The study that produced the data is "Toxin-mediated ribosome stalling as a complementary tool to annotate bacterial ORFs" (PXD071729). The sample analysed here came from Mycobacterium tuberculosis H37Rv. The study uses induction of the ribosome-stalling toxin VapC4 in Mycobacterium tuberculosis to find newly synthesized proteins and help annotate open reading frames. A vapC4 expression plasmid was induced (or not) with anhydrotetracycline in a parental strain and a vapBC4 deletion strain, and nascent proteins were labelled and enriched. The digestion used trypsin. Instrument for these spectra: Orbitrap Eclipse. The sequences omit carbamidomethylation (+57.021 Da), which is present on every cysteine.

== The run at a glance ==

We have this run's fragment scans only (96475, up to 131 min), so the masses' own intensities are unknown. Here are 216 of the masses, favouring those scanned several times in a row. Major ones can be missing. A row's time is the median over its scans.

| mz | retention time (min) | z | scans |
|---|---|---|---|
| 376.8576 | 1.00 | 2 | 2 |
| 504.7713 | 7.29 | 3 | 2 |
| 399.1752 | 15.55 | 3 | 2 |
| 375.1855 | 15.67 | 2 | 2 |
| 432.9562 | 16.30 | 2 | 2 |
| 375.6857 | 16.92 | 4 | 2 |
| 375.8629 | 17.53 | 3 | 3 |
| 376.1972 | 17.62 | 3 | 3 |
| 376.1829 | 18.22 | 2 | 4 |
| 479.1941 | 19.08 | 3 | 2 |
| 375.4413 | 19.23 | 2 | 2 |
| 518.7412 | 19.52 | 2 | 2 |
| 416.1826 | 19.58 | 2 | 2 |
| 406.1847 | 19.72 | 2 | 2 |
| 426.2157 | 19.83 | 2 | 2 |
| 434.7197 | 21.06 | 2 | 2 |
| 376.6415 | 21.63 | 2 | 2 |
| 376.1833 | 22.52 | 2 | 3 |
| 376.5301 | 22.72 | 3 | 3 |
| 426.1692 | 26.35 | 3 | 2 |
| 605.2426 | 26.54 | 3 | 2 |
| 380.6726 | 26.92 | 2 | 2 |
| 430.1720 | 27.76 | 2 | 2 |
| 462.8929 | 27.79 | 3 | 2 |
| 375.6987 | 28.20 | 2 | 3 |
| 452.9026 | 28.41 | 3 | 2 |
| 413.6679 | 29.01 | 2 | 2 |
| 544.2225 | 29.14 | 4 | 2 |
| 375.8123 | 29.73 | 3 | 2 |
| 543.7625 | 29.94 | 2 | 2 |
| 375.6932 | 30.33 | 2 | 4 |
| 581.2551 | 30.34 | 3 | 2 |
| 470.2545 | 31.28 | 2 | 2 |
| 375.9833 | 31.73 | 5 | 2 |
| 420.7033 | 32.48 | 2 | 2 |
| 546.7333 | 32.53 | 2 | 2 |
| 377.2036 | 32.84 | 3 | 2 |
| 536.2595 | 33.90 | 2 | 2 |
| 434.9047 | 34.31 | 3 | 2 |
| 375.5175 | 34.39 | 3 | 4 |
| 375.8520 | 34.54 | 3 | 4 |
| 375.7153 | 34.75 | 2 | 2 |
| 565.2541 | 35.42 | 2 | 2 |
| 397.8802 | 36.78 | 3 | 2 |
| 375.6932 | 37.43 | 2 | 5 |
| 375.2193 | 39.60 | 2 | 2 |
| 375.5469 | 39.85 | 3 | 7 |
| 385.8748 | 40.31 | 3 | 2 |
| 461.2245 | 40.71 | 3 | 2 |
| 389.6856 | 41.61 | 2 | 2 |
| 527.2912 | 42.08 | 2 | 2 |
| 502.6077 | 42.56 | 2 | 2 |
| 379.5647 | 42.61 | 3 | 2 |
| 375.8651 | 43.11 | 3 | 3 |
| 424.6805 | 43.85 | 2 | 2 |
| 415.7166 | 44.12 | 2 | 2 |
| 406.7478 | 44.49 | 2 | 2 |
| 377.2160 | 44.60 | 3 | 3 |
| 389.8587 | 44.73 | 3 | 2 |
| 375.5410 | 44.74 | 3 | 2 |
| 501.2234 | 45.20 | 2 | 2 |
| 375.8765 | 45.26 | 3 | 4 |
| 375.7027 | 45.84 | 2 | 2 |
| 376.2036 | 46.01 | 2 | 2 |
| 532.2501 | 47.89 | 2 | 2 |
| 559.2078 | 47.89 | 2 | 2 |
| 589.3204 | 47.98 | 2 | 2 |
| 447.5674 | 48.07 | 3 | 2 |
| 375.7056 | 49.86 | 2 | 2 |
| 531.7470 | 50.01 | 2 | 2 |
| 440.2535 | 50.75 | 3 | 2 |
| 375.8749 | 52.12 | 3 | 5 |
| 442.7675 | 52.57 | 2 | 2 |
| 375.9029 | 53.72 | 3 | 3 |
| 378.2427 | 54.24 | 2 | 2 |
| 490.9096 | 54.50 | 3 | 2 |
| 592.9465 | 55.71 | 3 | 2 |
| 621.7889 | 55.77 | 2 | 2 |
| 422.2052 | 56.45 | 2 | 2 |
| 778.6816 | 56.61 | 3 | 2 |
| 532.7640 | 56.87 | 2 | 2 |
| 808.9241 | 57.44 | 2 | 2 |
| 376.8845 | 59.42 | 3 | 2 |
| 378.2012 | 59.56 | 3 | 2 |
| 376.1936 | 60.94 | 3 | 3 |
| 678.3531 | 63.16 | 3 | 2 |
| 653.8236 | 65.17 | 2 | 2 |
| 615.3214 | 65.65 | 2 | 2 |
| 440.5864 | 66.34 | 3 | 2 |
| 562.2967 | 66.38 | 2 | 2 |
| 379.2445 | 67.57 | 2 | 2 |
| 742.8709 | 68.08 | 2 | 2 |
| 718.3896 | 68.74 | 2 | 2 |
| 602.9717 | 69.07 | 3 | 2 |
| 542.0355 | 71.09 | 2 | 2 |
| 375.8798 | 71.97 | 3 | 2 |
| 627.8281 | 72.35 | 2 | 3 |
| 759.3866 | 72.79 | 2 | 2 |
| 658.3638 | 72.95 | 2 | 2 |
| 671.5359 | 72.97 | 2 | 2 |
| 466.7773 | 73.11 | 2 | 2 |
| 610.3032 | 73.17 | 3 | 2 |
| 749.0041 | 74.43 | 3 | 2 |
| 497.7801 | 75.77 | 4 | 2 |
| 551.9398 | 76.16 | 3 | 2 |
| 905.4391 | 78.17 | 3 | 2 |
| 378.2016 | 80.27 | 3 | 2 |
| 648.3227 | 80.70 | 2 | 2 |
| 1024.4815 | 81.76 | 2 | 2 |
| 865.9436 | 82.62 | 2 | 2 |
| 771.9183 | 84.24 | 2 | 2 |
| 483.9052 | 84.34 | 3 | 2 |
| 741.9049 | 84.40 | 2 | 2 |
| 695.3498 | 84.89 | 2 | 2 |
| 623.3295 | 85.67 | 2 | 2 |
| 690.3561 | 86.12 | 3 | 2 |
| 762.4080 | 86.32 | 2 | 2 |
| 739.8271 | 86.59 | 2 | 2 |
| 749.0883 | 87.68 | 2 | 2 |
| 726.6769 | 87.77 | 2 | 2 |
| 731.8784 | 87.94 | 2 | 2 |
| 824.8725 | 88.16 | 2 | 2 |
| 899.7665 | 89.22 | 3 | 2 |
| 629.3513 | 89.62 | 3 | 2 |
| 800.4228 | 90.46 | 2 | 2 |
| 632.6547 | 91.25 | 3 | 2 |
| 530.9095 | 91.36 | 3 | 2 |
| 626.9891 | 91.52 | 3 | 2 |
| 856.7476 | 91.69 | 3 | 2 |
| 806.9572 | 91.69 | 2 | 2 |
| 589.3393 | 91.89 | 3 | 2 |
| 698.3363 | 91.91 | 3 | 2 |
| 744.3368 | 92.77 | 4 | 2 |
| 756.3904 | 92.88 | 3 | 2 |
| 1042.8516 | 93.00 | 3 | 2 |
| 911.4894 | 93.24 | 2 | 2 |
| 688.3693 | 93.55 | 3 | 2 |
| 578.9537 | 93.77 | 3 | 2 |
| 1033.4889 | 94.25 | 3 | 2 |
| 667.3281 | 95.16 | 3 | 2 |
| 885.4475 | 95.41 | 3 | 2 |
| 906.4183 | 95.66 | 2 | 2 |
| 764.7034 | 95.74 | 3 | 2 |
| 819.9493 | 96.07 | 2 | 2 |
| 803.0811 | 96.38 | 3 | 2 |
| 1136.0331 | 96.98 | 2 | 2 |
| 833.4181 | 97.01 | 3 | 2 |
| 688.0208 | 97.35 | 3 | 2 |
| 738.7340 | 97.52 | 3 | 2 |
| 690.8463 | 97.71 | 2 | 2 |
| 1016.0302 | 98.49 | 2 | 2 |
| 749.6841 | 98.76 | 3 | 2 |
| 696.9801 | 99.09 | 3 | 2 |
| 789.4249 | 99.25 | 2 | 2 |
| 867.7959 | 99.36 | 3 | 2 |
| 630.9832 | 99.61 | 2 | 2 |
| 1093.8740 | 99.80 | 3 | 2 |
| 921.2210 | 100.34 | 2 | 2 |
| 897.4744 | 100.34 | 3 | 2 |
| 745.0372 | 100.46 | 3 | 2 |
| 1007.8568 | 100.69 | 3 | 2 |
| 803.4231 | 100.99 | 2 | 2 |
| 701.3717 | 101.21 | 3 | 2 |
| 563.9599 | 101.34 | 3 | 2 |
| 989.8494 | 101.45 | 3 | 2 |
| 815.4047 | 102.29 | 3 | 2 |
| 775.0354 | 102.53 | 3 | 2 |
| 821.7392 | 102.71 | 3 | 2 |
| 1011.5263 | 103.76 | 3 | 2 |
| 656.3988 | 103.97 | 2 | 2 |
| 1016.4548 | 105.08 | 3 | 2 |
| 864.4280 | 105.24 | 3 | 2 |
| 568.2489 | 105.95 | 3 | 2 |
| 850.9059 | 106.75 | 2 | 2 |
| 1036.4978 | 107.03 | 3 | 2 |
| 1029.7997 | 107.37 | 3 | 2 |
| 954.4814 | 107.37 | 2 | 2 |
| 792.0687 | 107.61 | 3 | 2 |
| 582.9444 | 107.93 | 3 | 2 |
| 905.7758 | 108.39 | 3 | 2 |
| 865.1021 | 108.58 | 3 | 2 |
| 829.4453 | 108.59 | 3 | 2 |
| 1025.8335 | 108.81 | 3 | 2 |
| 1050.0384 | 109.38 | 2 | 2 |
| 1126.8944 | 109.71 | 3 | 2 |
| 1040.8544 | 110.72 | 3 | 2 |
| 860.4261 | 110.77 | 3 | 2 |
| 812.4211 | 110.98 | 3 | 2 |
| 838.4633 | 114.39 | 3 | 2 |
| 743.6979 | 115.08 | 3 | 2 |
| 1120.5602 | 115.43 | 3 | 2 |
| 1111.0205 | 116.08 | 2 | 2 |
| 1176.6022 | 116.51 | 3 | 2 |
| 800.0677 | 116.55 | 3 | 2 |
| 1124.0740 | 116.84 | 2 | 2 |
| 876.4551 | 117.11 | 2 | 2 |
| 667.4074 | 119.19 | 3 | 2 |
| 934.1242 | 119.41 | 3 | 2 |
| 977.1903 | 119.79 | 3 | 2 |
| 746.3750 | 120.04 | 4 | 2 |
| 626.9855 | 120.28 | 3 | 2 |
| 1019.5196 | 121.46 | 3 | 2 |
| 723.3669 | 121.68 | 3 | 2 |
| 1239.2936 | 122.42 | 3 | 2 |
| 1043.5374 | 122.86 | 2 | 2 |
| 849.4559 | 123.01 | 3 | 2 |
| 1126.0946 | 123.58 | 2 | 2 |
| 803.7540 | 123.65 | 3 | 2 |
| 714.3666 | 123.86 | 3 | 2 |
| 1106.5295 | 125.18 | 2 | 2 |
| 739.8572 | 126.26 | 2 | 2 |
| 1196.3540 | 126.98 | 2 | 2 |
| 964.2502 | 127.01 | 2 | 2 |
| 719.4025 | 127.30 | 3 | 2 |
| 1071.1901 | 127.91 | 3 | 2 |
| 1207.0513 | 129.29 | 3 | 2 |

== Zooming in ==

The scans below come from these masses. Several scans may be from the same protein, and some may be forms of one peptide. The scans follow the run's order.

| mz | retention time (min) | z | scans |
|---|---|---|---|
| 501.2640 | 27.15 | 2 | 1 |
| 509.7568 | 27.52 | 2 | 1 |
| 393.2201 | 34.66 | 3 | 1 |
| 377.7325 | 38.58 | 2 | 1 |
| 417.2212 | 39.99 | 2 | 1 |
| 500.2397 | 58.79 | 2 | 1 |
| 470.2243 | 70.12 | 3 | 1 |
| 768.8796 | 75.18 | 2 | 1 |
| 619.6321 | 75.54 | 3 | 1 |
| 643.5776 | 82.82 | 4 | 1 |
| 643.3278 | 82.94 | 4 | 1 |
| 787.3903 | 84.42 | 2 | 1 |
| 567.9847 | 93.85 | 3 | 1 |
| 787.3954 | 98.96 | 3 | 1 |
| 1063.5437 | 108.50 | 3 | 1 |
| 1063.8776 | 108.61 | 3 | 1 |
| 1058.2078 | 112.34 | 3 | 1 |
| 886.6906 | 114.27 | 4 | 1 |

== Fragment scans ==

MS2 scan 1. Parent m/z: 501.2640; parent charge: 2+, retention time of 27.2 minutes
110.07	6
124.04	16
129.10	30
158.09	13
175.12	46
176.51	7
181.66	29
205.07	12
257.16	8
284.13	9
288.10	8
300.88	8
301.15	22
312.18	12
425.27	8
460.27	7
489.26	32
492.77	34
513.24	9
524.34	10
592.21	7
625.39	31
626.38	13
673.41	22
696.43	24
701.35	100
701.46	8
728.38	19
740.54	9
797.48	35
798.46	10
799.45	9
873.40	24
Interpreted peaks:
mz,ion
175.12,y1 +R
312.18,y2 +H
425.27,y3 +I
524.34,y4 +V
625.39,y5 +T
696.43,y6 +A
797.48,y7 +T
205.07,b2 +GM(ox)
158.09,y1-NH3
288.10,b3-H2O
110.07,H immonium
Matches:
* GM(ox)TATVIHR - 99%
From: Esterase/beta-lactamase LipL (lipL, P71778)
Likely interfering peptide: KGDPDWQR (2+, m/z 501.24): b3 301.15, y3 489.26, y5 701.35, y7 873.40

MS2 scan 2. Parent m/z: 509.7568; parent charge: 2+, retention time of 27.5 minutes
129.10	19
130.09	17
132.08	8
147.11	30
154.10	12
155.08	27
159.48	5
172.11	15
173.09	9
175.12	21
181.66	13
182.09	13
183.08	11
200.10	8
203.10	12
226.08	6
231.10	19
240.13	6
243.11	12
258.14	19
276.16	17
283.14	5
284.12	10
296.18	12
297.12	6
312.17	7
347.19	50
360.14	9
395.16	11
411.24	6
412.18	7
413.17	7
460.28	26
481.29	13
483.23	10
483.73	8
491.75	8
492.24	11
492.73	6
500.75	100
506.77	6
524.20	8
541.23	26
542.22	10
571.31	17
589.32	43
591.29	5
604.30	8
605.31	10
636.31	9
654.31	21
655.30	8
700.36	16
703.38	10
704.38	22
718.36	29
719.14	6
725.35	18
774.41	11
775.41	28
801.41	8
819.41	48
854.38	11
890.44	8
Interpreted peaks:
mz,ion
147.11,y1 +K
276.16,y2 +E
347.19,y3 +A
460.28,y4 +I
589.32,y5 +E
718.36,y6 +E
819.41,y7 +T
890.44,y8 +A
200.10,b2 +QA
129.10,y1-H2O
130.09,y1-NH3
258.14,y2-H2O
571.31,y5-H2O
700.36,y6-H2O
801.41,y7-H2O
182.09,b2-H2O
183.08,b2-NH3
283.14,b3-H2O
284.12,b3-NH3
412.18,b4-H2O
413.17,b4-NH3
541.23,b5-H2O
654.31,b6-H2O
655.30,b6-NH3
725.35,b7-H2O
854.38,b8-H2O
172.11,a2
500.75,prec-H2O^2+
155.08,int. AT-H2O
173.09,int. AT
203.10,int. TE-CO
231.10,int. TE
360.14,int. TEE
Matches:
* QATEEIAEK - 99%
From: ATP-dependent RNA helicase DeaD (deaD, P9WH05)

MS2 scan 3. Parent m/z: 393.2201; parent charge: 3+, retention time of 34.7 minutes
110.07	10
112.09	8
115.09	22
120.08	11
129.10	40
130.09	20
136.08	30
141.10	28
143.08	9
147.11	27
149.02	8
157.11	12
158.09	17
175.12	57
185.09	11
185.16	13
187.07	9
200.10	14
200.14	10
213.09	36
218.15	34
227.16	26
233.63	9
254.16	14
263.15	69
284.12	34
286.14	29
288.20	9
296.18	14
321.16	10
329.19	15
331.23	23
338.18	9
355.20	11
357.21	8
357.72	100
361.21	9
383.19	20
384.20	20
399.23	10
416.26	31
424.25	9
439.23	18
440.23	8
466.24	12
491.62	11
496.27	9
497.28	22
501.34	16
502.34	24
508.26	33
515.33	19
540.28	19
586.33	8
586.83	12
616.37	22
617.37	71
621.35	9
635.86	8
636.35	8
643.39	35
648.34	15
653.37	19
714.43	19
Interpreted peaks:
mz,ion
175.12,y1 +R
338.18,y2 +Y
439.23,y3 +T
540.28,y4 +T
653.37,y5 +L
157.11,b2^2+ +RR
263.15,b4^2+ +PD
158.09,y1-NH3
321.16,y2-NH3
296.18,b2-NH3
508.26,b4-NH3
621.35,b5-NH3
361.21,b6-H2O^2+
112.09,R-NH3 immonium
136.08,Y immonium
Matches:
* RRPDLTTYR - 99%
From: ATP-dependent RNA helicase DeaD (deaD, P9WH05)
Likely interfering peptide: AAGAVGAIR (2+, m/z 393.24): b2 143.08, b3 200.10, y2 288.20, y4 416.26, y5 515.33, y7 643.39, y8 714.43

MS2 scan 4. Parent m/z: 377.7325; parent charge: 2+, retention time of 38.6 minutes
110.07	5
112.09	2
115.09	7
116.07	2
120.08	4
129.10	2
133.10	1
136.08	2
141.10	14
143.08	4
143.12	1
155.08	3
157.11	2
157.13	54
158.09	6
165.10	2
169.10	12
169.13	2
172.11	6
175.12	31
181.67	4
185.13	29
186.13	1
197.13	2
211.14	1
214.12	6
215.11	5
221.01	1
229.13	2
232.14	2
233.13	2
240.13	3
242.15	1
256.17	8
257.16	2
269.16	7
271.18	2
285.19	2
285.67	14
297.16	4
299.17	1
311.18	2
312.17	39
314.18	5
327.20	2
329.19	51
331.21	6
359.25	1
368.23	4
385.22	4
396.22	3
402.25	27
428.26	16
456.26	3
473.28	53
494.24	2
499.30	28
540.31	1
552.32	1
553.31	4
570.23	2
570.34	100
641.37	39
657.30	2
Interpreted peaks:
mz,ion
175.12,y1 +R
232.14,y2 +G
329.19,y3 +P
428.26,y4 +V
499.30,y5 +A
570.34,y6 +A
285.67,y6^2+
641.37,y7 +A
185.13,b2 +LA
256.17,b3 +A
327.20,b4 +A
158.09,y1-NH3
215.11,y2-NH3
311.18,y3-H2O
312.17,y3-NH3
553.31,y6-NH3
157.13,a2
115.09,int. AA-CO
143.08,int. AA
155.08,int. PG
169.13,int. VP-CO
197.13,int. VP
214.12,int. AAA
242.15,int. AAV
112.09,R-NH3 immonium
Matches:
* LAAAVPGR - 99%
From: Esterase/beta-lactamase LipL (lipL, P71778)

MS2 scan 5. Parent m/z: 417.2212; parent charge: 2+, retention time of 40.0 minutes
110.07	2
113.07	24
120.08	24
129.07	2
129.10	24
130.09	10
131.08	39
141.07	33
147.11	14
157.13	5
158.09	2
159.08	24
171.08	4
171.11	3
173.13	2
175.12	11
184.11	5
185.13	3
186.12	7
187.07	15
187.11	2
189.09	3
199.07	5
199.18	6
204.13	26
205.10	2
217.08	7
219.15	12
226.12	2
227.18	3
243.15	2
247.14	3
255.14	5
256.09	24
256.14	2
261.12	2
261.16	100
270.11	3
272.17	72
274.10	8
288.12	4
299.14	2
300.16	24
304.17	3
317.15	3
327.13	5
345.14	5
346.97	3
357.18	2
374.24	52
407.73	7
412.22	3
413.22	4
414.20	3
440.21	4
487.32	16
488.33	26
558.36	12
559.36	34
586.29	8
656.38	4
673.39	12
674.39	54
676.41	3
Interpreted peaks:
mz,ion
175.12,y1 +R
272.17,y2 +P
586.29,y6
247.14,b2 +VF
304.17,b3 +G
158.09,y1-NH3
255.14,y2-NH3
219.15,a2
120.08,F immonium
Matches:
* VFGAADPR via the M+1 peak - 90%
From: Esterase/beta-lactamase LipL (lipL, P71778)

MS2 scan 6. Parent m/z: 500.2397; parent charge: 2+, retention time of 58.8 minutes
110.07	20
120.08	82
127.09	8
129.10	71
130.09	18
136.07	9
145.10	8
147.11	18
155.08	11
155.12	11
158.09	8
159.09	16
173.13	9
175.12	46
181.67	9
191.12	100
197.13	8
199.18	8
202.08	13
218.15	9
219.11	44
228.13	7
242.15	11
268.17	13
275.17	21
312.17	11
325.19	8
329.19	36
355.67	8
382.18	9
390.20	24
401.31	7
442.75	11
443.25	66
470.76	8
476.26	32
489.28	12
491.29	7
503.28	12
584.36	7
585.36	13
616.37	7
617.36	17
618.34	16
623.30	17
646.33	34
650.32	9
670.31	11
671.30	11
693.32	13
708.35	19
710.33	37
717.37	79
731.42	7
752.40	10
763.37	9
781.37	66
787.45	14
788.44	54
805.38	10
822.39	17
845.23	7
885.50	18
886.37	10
Interpreted peaks:
mz,ion
175.12,y1 +R
329.19,y3 +PG
476.26,y4 +F
623.30,y5 +M(ox)
710.33,y6 +S
355.67,y6^2+
781.37,y7 +A
219.11,b2 +AF
671.30,b6
158.09,y1-NH3
312.17,y3-NH3
646.33,y6-CH4SO
717.37,y7-CH4SO
763.37,y7-H2O
382.18,y7-H2O^2+
191.12,a2
120.08,F immonium
Matches:
* AFASM(ox)FPGR - 99%
From: Esterase/beta-lactamase LipL (lipL, P71778)

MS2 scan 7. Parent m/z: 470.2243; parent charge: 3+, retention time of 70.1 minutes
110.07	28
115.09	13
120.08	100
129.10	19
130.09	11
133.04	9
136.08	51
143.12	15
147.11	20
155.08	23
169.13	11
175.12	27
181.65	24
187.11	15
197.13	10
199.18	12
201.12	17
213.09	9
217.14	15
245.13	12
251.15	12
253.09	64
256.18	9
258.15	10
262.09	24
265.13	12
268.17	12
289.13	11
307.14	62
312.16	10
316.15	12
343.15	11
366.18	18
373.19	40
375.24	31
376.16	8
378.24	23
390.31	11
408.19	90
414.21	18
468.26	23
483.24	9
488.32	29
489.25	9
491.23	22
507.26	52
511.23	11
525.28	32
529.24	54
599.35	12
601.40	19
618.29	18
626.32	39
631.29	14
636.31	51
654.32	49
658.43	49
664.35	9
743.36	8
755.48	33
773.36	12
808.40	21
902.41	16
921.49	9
Interpreted peaks:
mz,ion
147.11,y1 +K
307.14,y2 +C
408.19,y3 +T
507.26,y4 +V
636.31,y5 +E
414.21,b3 +YLH
529.24,b4 +D
265.13,b4^2+
773.36,b6 +PF
902.41,b7 +E
129.10,y1-H2O
130.09,y1-NH3
289.13,y2-H2O
489.25,y4-H2O
245.13,y4-H2O^2+
618.29,y5-H2O
511.23,b4-H2O
201.12,int. VT
213.09,int. DP
251.15,int. LH
253.09,int. HD
262.09,int. TC
366.18,int. LHD
110.07,H immonium
120.08,F immonium
133.04,C(cam) immonium
136.08,Y immonium
Matches:
* YLHDPFEVTCK - 99%
From: ATP-dependent RNA helicase DeaD (deaD, P9WH05)

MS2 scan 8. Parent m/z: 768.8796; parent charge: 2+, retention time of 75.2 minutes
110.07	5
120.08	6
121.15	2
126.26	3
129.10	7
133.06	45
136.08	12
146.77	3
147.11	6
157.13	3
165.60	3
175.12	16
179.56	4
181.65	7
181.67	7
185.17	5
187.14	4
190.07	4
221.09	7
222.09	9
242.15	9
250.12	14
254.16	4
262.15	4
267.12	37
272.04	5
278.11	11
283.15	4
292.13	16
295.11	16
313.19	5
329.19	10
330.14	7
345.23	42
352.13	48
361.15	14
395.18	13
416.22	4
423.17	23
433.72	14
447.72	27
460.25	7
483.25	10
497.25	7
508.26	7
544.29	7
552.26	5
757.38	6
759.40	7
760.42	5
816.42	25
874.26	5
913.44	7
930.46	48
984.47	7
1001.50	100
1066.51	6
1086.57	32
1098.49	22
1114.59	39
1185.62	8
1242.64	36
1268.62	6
Interpreted peaks:
mz,ion
175.12,y1 +R
345.23,y3 +GI
460.25,y4 +D
759.40,y7 +GEI
816.42,y8 +G
930.46,y9 +N
1001.50,y10 +A
1114.59,y11 +I
1185.62,y12 +A
1242.64,y13 +G
295.11,b2 +MY
352.13,b3 +G
423.17,b4 +A
913.44,y9-NH3
267.12,a2
395.18,a4
221.09,int. YG
242.15,int. GAI
292.13,int. YGA
136.08,Y immonium
Matches:
* MYGAIANGGEIDGIR - 99%
From: Esterase/beta-lactamase LipL (lipL, P71778)

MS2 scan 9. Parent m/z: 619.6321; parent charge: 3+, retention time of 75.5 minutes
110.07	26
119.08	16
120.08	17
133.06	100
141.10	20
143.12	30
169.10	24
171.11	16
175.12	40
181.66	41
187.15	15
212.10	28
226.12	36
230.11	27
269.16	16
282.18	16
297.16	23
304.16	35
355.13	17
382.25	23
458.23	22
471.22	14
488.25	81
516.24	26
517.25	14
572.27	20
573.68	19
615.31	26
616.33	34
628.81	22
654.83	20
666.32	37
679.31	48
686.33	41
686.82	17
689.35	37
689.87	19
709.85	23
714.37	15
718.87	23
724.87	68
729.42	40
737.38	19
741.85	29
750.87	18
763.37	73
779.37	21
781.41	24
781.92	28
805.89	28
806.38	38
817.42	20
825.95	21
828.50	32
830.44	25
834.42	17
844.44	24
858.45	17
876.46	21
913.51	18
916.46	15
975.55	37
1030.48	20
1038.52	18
Interpreted peaks:
mz,ion
175.12,y1 +R
304.16,y2 +E
679.31,y5 +VM(ox)E
458.23,y7^2+ +HV
1030.48,y8 +D
572.27,y9^2+ +L
628.81,y10^2+ +L
686.33,y11^2+ +D
230.11,b3 +GAT
516.24,y4-CH4SO
615.31,y5-CH4SO
741.85,y12-NH3^2+
805.89,y13-NH3^2+
212.10,b3-H2O
110.07,H immonium
Matches:
* GATQQDLLDHVVM(ox)EER - 99%
From: Esterase/beta-lactamase LipL (lipL, P71778)
Likely interfering peptide: AGPALACGNAFVLKPSER (3+, m/z 619.99): b3 226.12, b4 297.16, y4 488.25, y7 828.50

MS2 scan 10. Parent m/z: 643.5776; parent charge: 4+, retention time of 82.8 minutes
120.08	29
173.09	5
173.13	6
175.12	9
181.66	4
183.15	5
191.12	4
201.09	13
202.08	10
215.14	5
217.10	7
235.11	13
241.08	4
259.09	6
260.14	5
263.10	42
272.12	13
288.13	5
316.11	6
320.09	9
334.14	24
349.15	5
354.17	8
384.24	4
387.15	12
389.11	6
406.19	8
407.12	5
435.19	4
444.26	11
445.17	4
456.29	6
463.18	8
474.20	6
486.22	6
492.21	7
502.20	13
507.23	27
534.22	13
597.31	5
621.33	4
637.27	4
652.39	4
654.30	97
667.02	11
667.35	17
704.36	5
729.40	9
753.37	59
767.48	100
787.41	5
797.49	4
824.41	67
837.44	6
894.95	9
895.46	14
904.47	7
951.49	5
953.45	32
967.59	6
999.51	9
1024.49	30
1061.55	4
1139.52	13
Interpreted peaks:
mz,ion
175.12,y1 +R
444.26,y4 +APT
729.40,y14^2+
837.44,y16^2+ +TD
894.95,y17^2+ +D
951.49,y18^2+ +L
667.02,y19^3+ +P
259.09,b2 +EE
241.08,b2-H2O
354.17,b3-H2O
667.35,y19^3+ isotope
895.46,y17^2+ isotope
Matches:
* EELAEPLDTDGLHLGRPPADAPTR via the M+1 peak - 90%
From: Esterase/beta-lactamase LipL (lipL, P71778)

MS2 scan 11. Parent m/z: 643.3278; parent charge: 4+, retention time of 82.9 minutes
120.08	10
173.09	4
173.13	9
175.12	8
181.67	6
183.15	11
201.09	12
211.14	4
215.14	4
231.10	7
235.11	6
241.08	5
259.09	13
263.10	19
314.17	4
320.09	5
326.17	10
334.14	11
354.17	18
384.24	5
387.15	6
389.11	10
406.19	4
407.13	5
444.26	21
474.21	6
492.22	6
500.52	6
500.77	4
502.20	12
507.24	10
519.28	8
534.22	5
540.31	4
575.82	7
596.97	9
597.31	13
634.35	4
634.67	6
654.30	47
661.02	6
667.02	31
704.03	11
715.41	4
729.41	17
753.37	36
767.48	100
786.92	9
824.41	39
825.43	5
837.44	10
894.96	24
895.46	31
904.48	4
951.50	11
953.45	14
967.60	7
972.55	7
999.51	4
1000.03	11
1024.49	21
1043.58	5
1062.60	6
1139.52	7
Interpreted peaks:
mz,ion
175.12,y1 +R
444.26,y4 +APT
519.28,y10^2+
575.82,y11^2+ +L
729.41,y14^2+ +GLH
786.92,y15^2+ +D
837.44,y16^2+ +T
894.96,y17^2+ +D
596.97,y17^3+
951.50,y18^2+ +L
634.67,y18^3+
1000.03,y19^2+ +P
667.02,y19^3+
259.09,b2 +EE
241.08,b2-H2O
354.17,b3-H2O
231.10,a2
314.17,int. ELA
326.17,int. PLD
597.31,y17^3+ isotope
895.46,y17^2+ isotope
Matches:
* EELAEPLDTDGLHLGRPPADAPTR - 99%
From: Esterase/beta-lactamase LipL (lipL, P71778)
Likely interfering peptide: FDAEAVFTACR (2+, m/z 643.80): b2 263.10, b3 334.14, y3 406.19, y4 507.24, b5 534.22, y5 654.30, y6 753.37, y7 824.41, y8 953.45, y9 1024.49, y10 1139.52

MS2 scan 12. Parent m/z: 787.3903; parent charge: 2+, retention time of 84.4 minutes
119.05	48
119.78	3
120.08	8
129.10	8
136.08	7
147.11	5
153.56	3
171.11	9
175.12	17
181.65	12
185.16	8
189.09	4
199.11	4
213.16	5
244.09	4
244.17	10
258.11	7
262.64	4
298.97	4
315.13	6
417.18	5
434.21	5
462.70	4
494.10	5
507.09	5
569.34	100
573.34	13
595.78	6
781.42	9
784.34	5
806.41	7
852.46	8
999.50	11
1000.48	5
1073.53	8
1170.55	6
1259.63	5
Interpreted peaks:
mz,ion
175.12,y1 +R
569.34,y5
781.42,y7 +PD
852.46,y8 +A
999.50,y9 +M(ox)
244.09,b3 +GGE
315.13,b4 +A
258.11,int. GEA
120.08,F immonium
Matches:
* GGEAFLM(ox)APDPPLSR - 99%
From: ATP-dependent RNA helicase DeaD (deaD, P9WH05)

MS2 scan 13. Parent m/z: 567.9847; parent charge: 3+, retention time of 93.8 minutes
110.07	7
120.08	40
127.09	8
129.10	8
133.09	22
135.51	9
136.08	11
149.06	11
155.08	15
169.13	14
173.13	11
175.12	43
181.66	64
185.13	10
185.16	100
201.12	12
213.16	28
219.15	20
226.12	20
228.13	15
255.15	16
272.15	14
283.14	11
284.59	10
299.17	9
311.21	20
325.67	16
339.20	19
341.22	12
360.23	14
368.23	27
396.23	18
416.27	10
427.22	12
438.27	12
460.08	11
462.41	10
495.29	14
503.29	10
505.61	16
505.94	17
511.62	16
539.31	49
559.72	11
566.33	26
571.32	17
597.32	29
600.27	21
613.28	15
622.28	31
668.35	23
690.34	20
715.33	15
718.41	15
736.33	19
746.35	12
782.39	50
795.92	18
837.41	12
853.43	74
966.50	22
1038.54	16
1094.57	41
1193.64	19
Interpreted peaks:
mz,ion
175.12,y1 +R
539.31,y5
668.35,y6 +E
782.39,y7 +N
853.43,y8 +A
427.22,y8^2+
1094.57,y11 +GAI
1193.64,y12 +V
597.32,y12^2+
396.23,b5
325.67,y6-H2O^2+
368.23,a5
226.12,int. PGA
228.13,int. VGA
283.14,int. GPGA
339.20,int. PGAI
438.27,int. PGAIV
110.07,H immonium
Matches:
* IGPGAIVGAIANEGGLHR - 99%
From: ATP-dependent RNA helicase DeaD (deaD, P9WH05)

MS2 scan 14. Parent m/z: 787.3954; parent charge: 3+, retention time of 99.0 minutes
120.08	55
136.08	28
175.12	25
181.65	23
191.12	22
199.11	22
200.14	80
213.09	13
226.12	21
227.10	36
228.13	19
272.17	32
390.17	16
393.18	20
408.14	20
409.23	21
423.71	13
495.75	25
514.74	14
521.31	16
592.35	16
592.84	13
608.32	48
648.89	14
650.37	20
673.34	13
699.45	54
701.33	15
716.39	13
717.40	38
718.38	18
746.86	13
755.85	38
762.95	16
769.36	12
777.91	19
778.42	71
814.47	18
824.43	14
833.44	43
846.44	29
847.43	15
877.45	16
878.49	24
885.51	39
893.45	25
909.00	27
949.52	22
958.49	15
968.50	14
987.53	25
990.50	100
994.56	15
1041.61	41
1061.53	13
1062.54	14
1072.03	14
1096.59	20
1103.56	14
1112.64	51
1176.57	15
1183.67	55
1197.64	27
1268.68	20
Interpreted peaks:
mz,ion
175.12,y1 +R
272.17,y2 +P
409.23,y3 +H
650.37,y5 +QI
878.49,y7 +DL
949.52,y8 +A
1096.59,y9 +F
1197.64,y10 +T
1268.68,y11 +A
833.44,y16^2+
958.49,y18^2+ +YS
824.43,y16-H2O^2+
1062.54,y20-H2O^2+
191.12,a2
390.17,int. PEY
120.08,F immonium
136.08,Y immonium
Matches:
* AFPEYSPAASAATFADLQIHPR - 99%
From: ATP-dependent RNA helicase DeaD (deaD, P9WH05)
Likely interfering peptide: NLPAGHGLNAQTGVYEDLLAAGVADPVKVTR (4+, m/z 787.42): b2 228.13, y6 699.45, y8 885.51, y10 1041.61, y11 1112.64, y12 1183.67

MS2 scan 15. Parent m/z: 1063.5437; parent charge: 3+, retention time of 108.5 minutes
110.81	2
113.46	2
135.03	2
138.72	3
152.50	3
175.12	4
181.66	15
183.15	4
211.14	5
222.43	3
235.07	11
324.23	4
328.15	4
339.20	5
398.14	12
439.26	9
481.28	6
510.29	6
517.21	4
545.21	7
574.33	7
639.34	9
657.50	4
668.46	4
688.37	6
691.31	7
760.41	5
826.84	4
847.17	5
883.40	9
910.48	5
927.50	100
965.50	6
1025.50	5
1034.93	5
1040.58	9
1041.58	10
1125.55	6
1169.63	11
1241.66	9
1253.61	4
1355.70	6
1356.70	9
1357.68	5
Interpreted peaks:
mz,ion
175.12,y1 +R
574.33,y6
688.37,y7 +N
927.50,y10 +PAA
1040.58,y11 +I
1169.63,y12 +E
1355.70,y14 +DA
235.07,b2 +SM(ox)
398.14,b3 +Y
545.21,b4 +F
883.40,b8
910.48,y10-NH3
517.21,a4
183.15,int. PL-CO
211.14,int. PL
324.23,int. PLL
339.20,int. PGAI
439.26,int. PLLD
481.28,int. PGAIAA
510.29,int. PLLDA
639.34,int. PLLDAE
1041.58,y11 isotope
1356.70,y14 isotope
Matches:
* SM(ox)YFPGAIAAVQGEAPLLDAEIPAANGVATAR via the M+1 peak - 90%
From: Esterase/beta-lactamase LipL (lipL, P71778)

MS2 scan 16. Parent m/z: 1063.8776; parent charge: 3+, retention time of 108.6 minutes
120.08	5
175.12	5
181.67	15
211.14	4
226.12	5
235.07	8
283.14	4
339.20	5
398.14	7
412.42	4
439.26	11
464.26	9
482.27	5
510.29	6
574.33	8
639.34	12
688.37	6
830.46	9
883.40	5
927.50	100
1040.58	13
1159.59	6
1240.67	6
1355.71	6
Interpreted peaks:
mz,ion
175.12,y1 +R
574.33,y6
688.37,y7 +N
830.46,y9 +AA
927.50,y10 +P
464.26,y10^2+
1040.58,y11 +I
1240.67,y13 +AE
1355.71,y14 +D
235.07,b2 +SM(ox)
398.14,b3 +Y
883.40,b8
211.14,int. PL
226.12,int. PGA
339.20,int. PGAI
439.26,int. PLLD
639.34,int. PLLDAE
120.08,F immonium
Matches:
* SM(ox)YFPGAIAAVQGEAPLLDAEIPAANGVATAR via the M+2 peak - 90%
From: Esterase/beta-lactamase LipL (lipL, P71778)

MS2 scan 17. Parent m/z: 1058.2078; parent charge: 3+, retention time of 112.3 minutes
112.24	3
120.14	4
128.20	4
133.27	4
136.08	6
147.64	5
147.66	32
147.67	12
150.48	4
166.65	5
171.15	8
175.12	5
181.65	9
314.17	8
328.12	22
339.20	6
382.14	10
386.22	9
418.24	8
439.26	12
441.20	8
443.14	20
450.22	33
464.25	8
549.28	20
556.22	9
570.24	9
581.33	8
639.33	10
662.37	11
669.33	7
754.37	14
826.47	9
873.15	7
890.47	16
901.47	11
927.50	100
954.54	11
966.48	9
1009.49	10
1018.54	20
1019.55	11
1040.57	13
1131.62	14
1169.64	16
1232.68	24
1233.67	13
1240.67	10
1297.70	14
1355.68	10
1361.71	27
Interpreted peaks:
mz,ion
175.12,y1 +R
418.24,y4 +ATA
927.50,y10
464.25,y10^2+
1040.57,y11 +I
1169.64,y12 +E
1240.67,y13 +A
1355.68,y14 +D
382.14,b3 +SMY
1009.49,b10
314.17,int. AEI
339.20,int. PGAI
439.26,int. PLLD
639.33,int. PLLDAE
136.08,Y immonium
Matches:
* SMYFPGAIAAVQGEAPLLDAEIPAANGVATAR via the M+1 peak - 75%
* SMYFPGAIAAVQ(deam)GEAPLLDAEIPAANGVATAR - 15%
Either deamidation, or the instrument picked a heavier isotope.
From: Esterase/beta-lactamase LipL (lipL, P71778)

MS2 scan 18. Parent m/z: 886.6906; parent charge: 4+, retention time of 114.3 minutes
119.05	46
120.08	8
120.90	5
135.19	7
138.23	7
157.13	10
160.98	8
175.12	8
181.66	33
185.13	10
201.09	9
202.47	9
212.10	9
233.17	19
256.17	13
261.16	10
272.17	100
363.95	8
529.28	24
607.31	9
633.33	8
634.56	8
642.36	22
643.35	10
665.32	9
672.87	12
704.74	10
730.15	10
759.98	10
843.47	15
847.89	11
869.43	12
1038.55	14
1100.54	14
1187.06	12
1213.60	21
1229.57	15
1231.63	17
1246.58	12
Interpreted peaks: none made
Matches: unidentified

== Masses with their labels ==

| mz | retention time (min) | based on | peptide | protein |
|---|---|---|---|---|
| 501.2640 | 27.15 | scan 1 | GM(ox)TATVIHR | lipL |
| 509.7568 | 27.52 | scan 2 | QATEEIAEK | deaD |
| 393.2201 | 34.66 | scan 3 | RRPDLTTYR | deaD |
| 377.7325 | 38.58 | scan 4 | LAAAVPGR | lipL |
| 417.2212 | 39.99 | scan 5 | VFGAADPR via the M+1 peak | lipL |
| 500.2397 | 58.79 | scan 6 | AFASM(ox)FPGR | lipL |
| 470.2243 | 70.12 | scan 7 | YLHDPFEVTCK | deaD |
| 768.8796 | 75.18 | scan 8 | MYGAIANGGEIDGIR | lipL |
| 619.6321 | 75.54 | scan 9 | GATQQDLLDHVVM(ox)EER | lipL |
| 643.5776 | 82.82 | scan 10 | EELAEPLDTDGLHLGRPPADAPTR via the M+1 peak | lipL |
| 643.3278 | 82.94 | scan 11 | EELAEPLDTDGLHLGRPPADAPTR | lipL |
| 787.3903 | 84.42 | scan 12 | GGEAFLM(ox)APDPPLSR | deaD |
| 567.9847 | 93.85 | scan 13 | IGPGAIVGAIANEGGLHR | deaD |
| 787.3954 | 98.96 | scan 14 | AFPEYSPAASAATFADLQIHPR | deaD |
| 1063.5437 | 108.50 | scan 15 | SM(ox)YFPGAIAAVQGEAPLLDAEIPAANGVATAR via the M+1 peak | lipL |
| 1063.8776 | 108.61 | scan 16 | SM(ox)YFPGAIAAVQGEAPLLDAEIPAANGVATAR via the M+2 peak | lipL |
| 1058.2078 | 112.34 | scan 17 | SMYFPGAIAAVQGEAPLLDAEIPAANGVATAR via the M+1 peak (uncertain) | lipL |
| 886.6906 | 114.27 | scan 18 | unknown | - |

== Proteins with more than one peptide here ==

- Scans 1, 4, 5, 6, 8, 9, 10, 11, 15, 16 and 17: 8 peptides of Esterase/beta-lactamase LipL (lipL, P71778). These scans cover residues 24-31, 38-46, 92-100, 145-168, 202-225, 258-289 and 294-308 of its 429 residues.
- Scans 2, 3, 7, 12, 13 and 14: 6 peptides of ATP-dependent RNA helicase DeaD (deaD, P9WH05). These scans cover residues 2-23, 208-218, 261-269, 436-450, 465-473 and 482-499 of its 563 residues.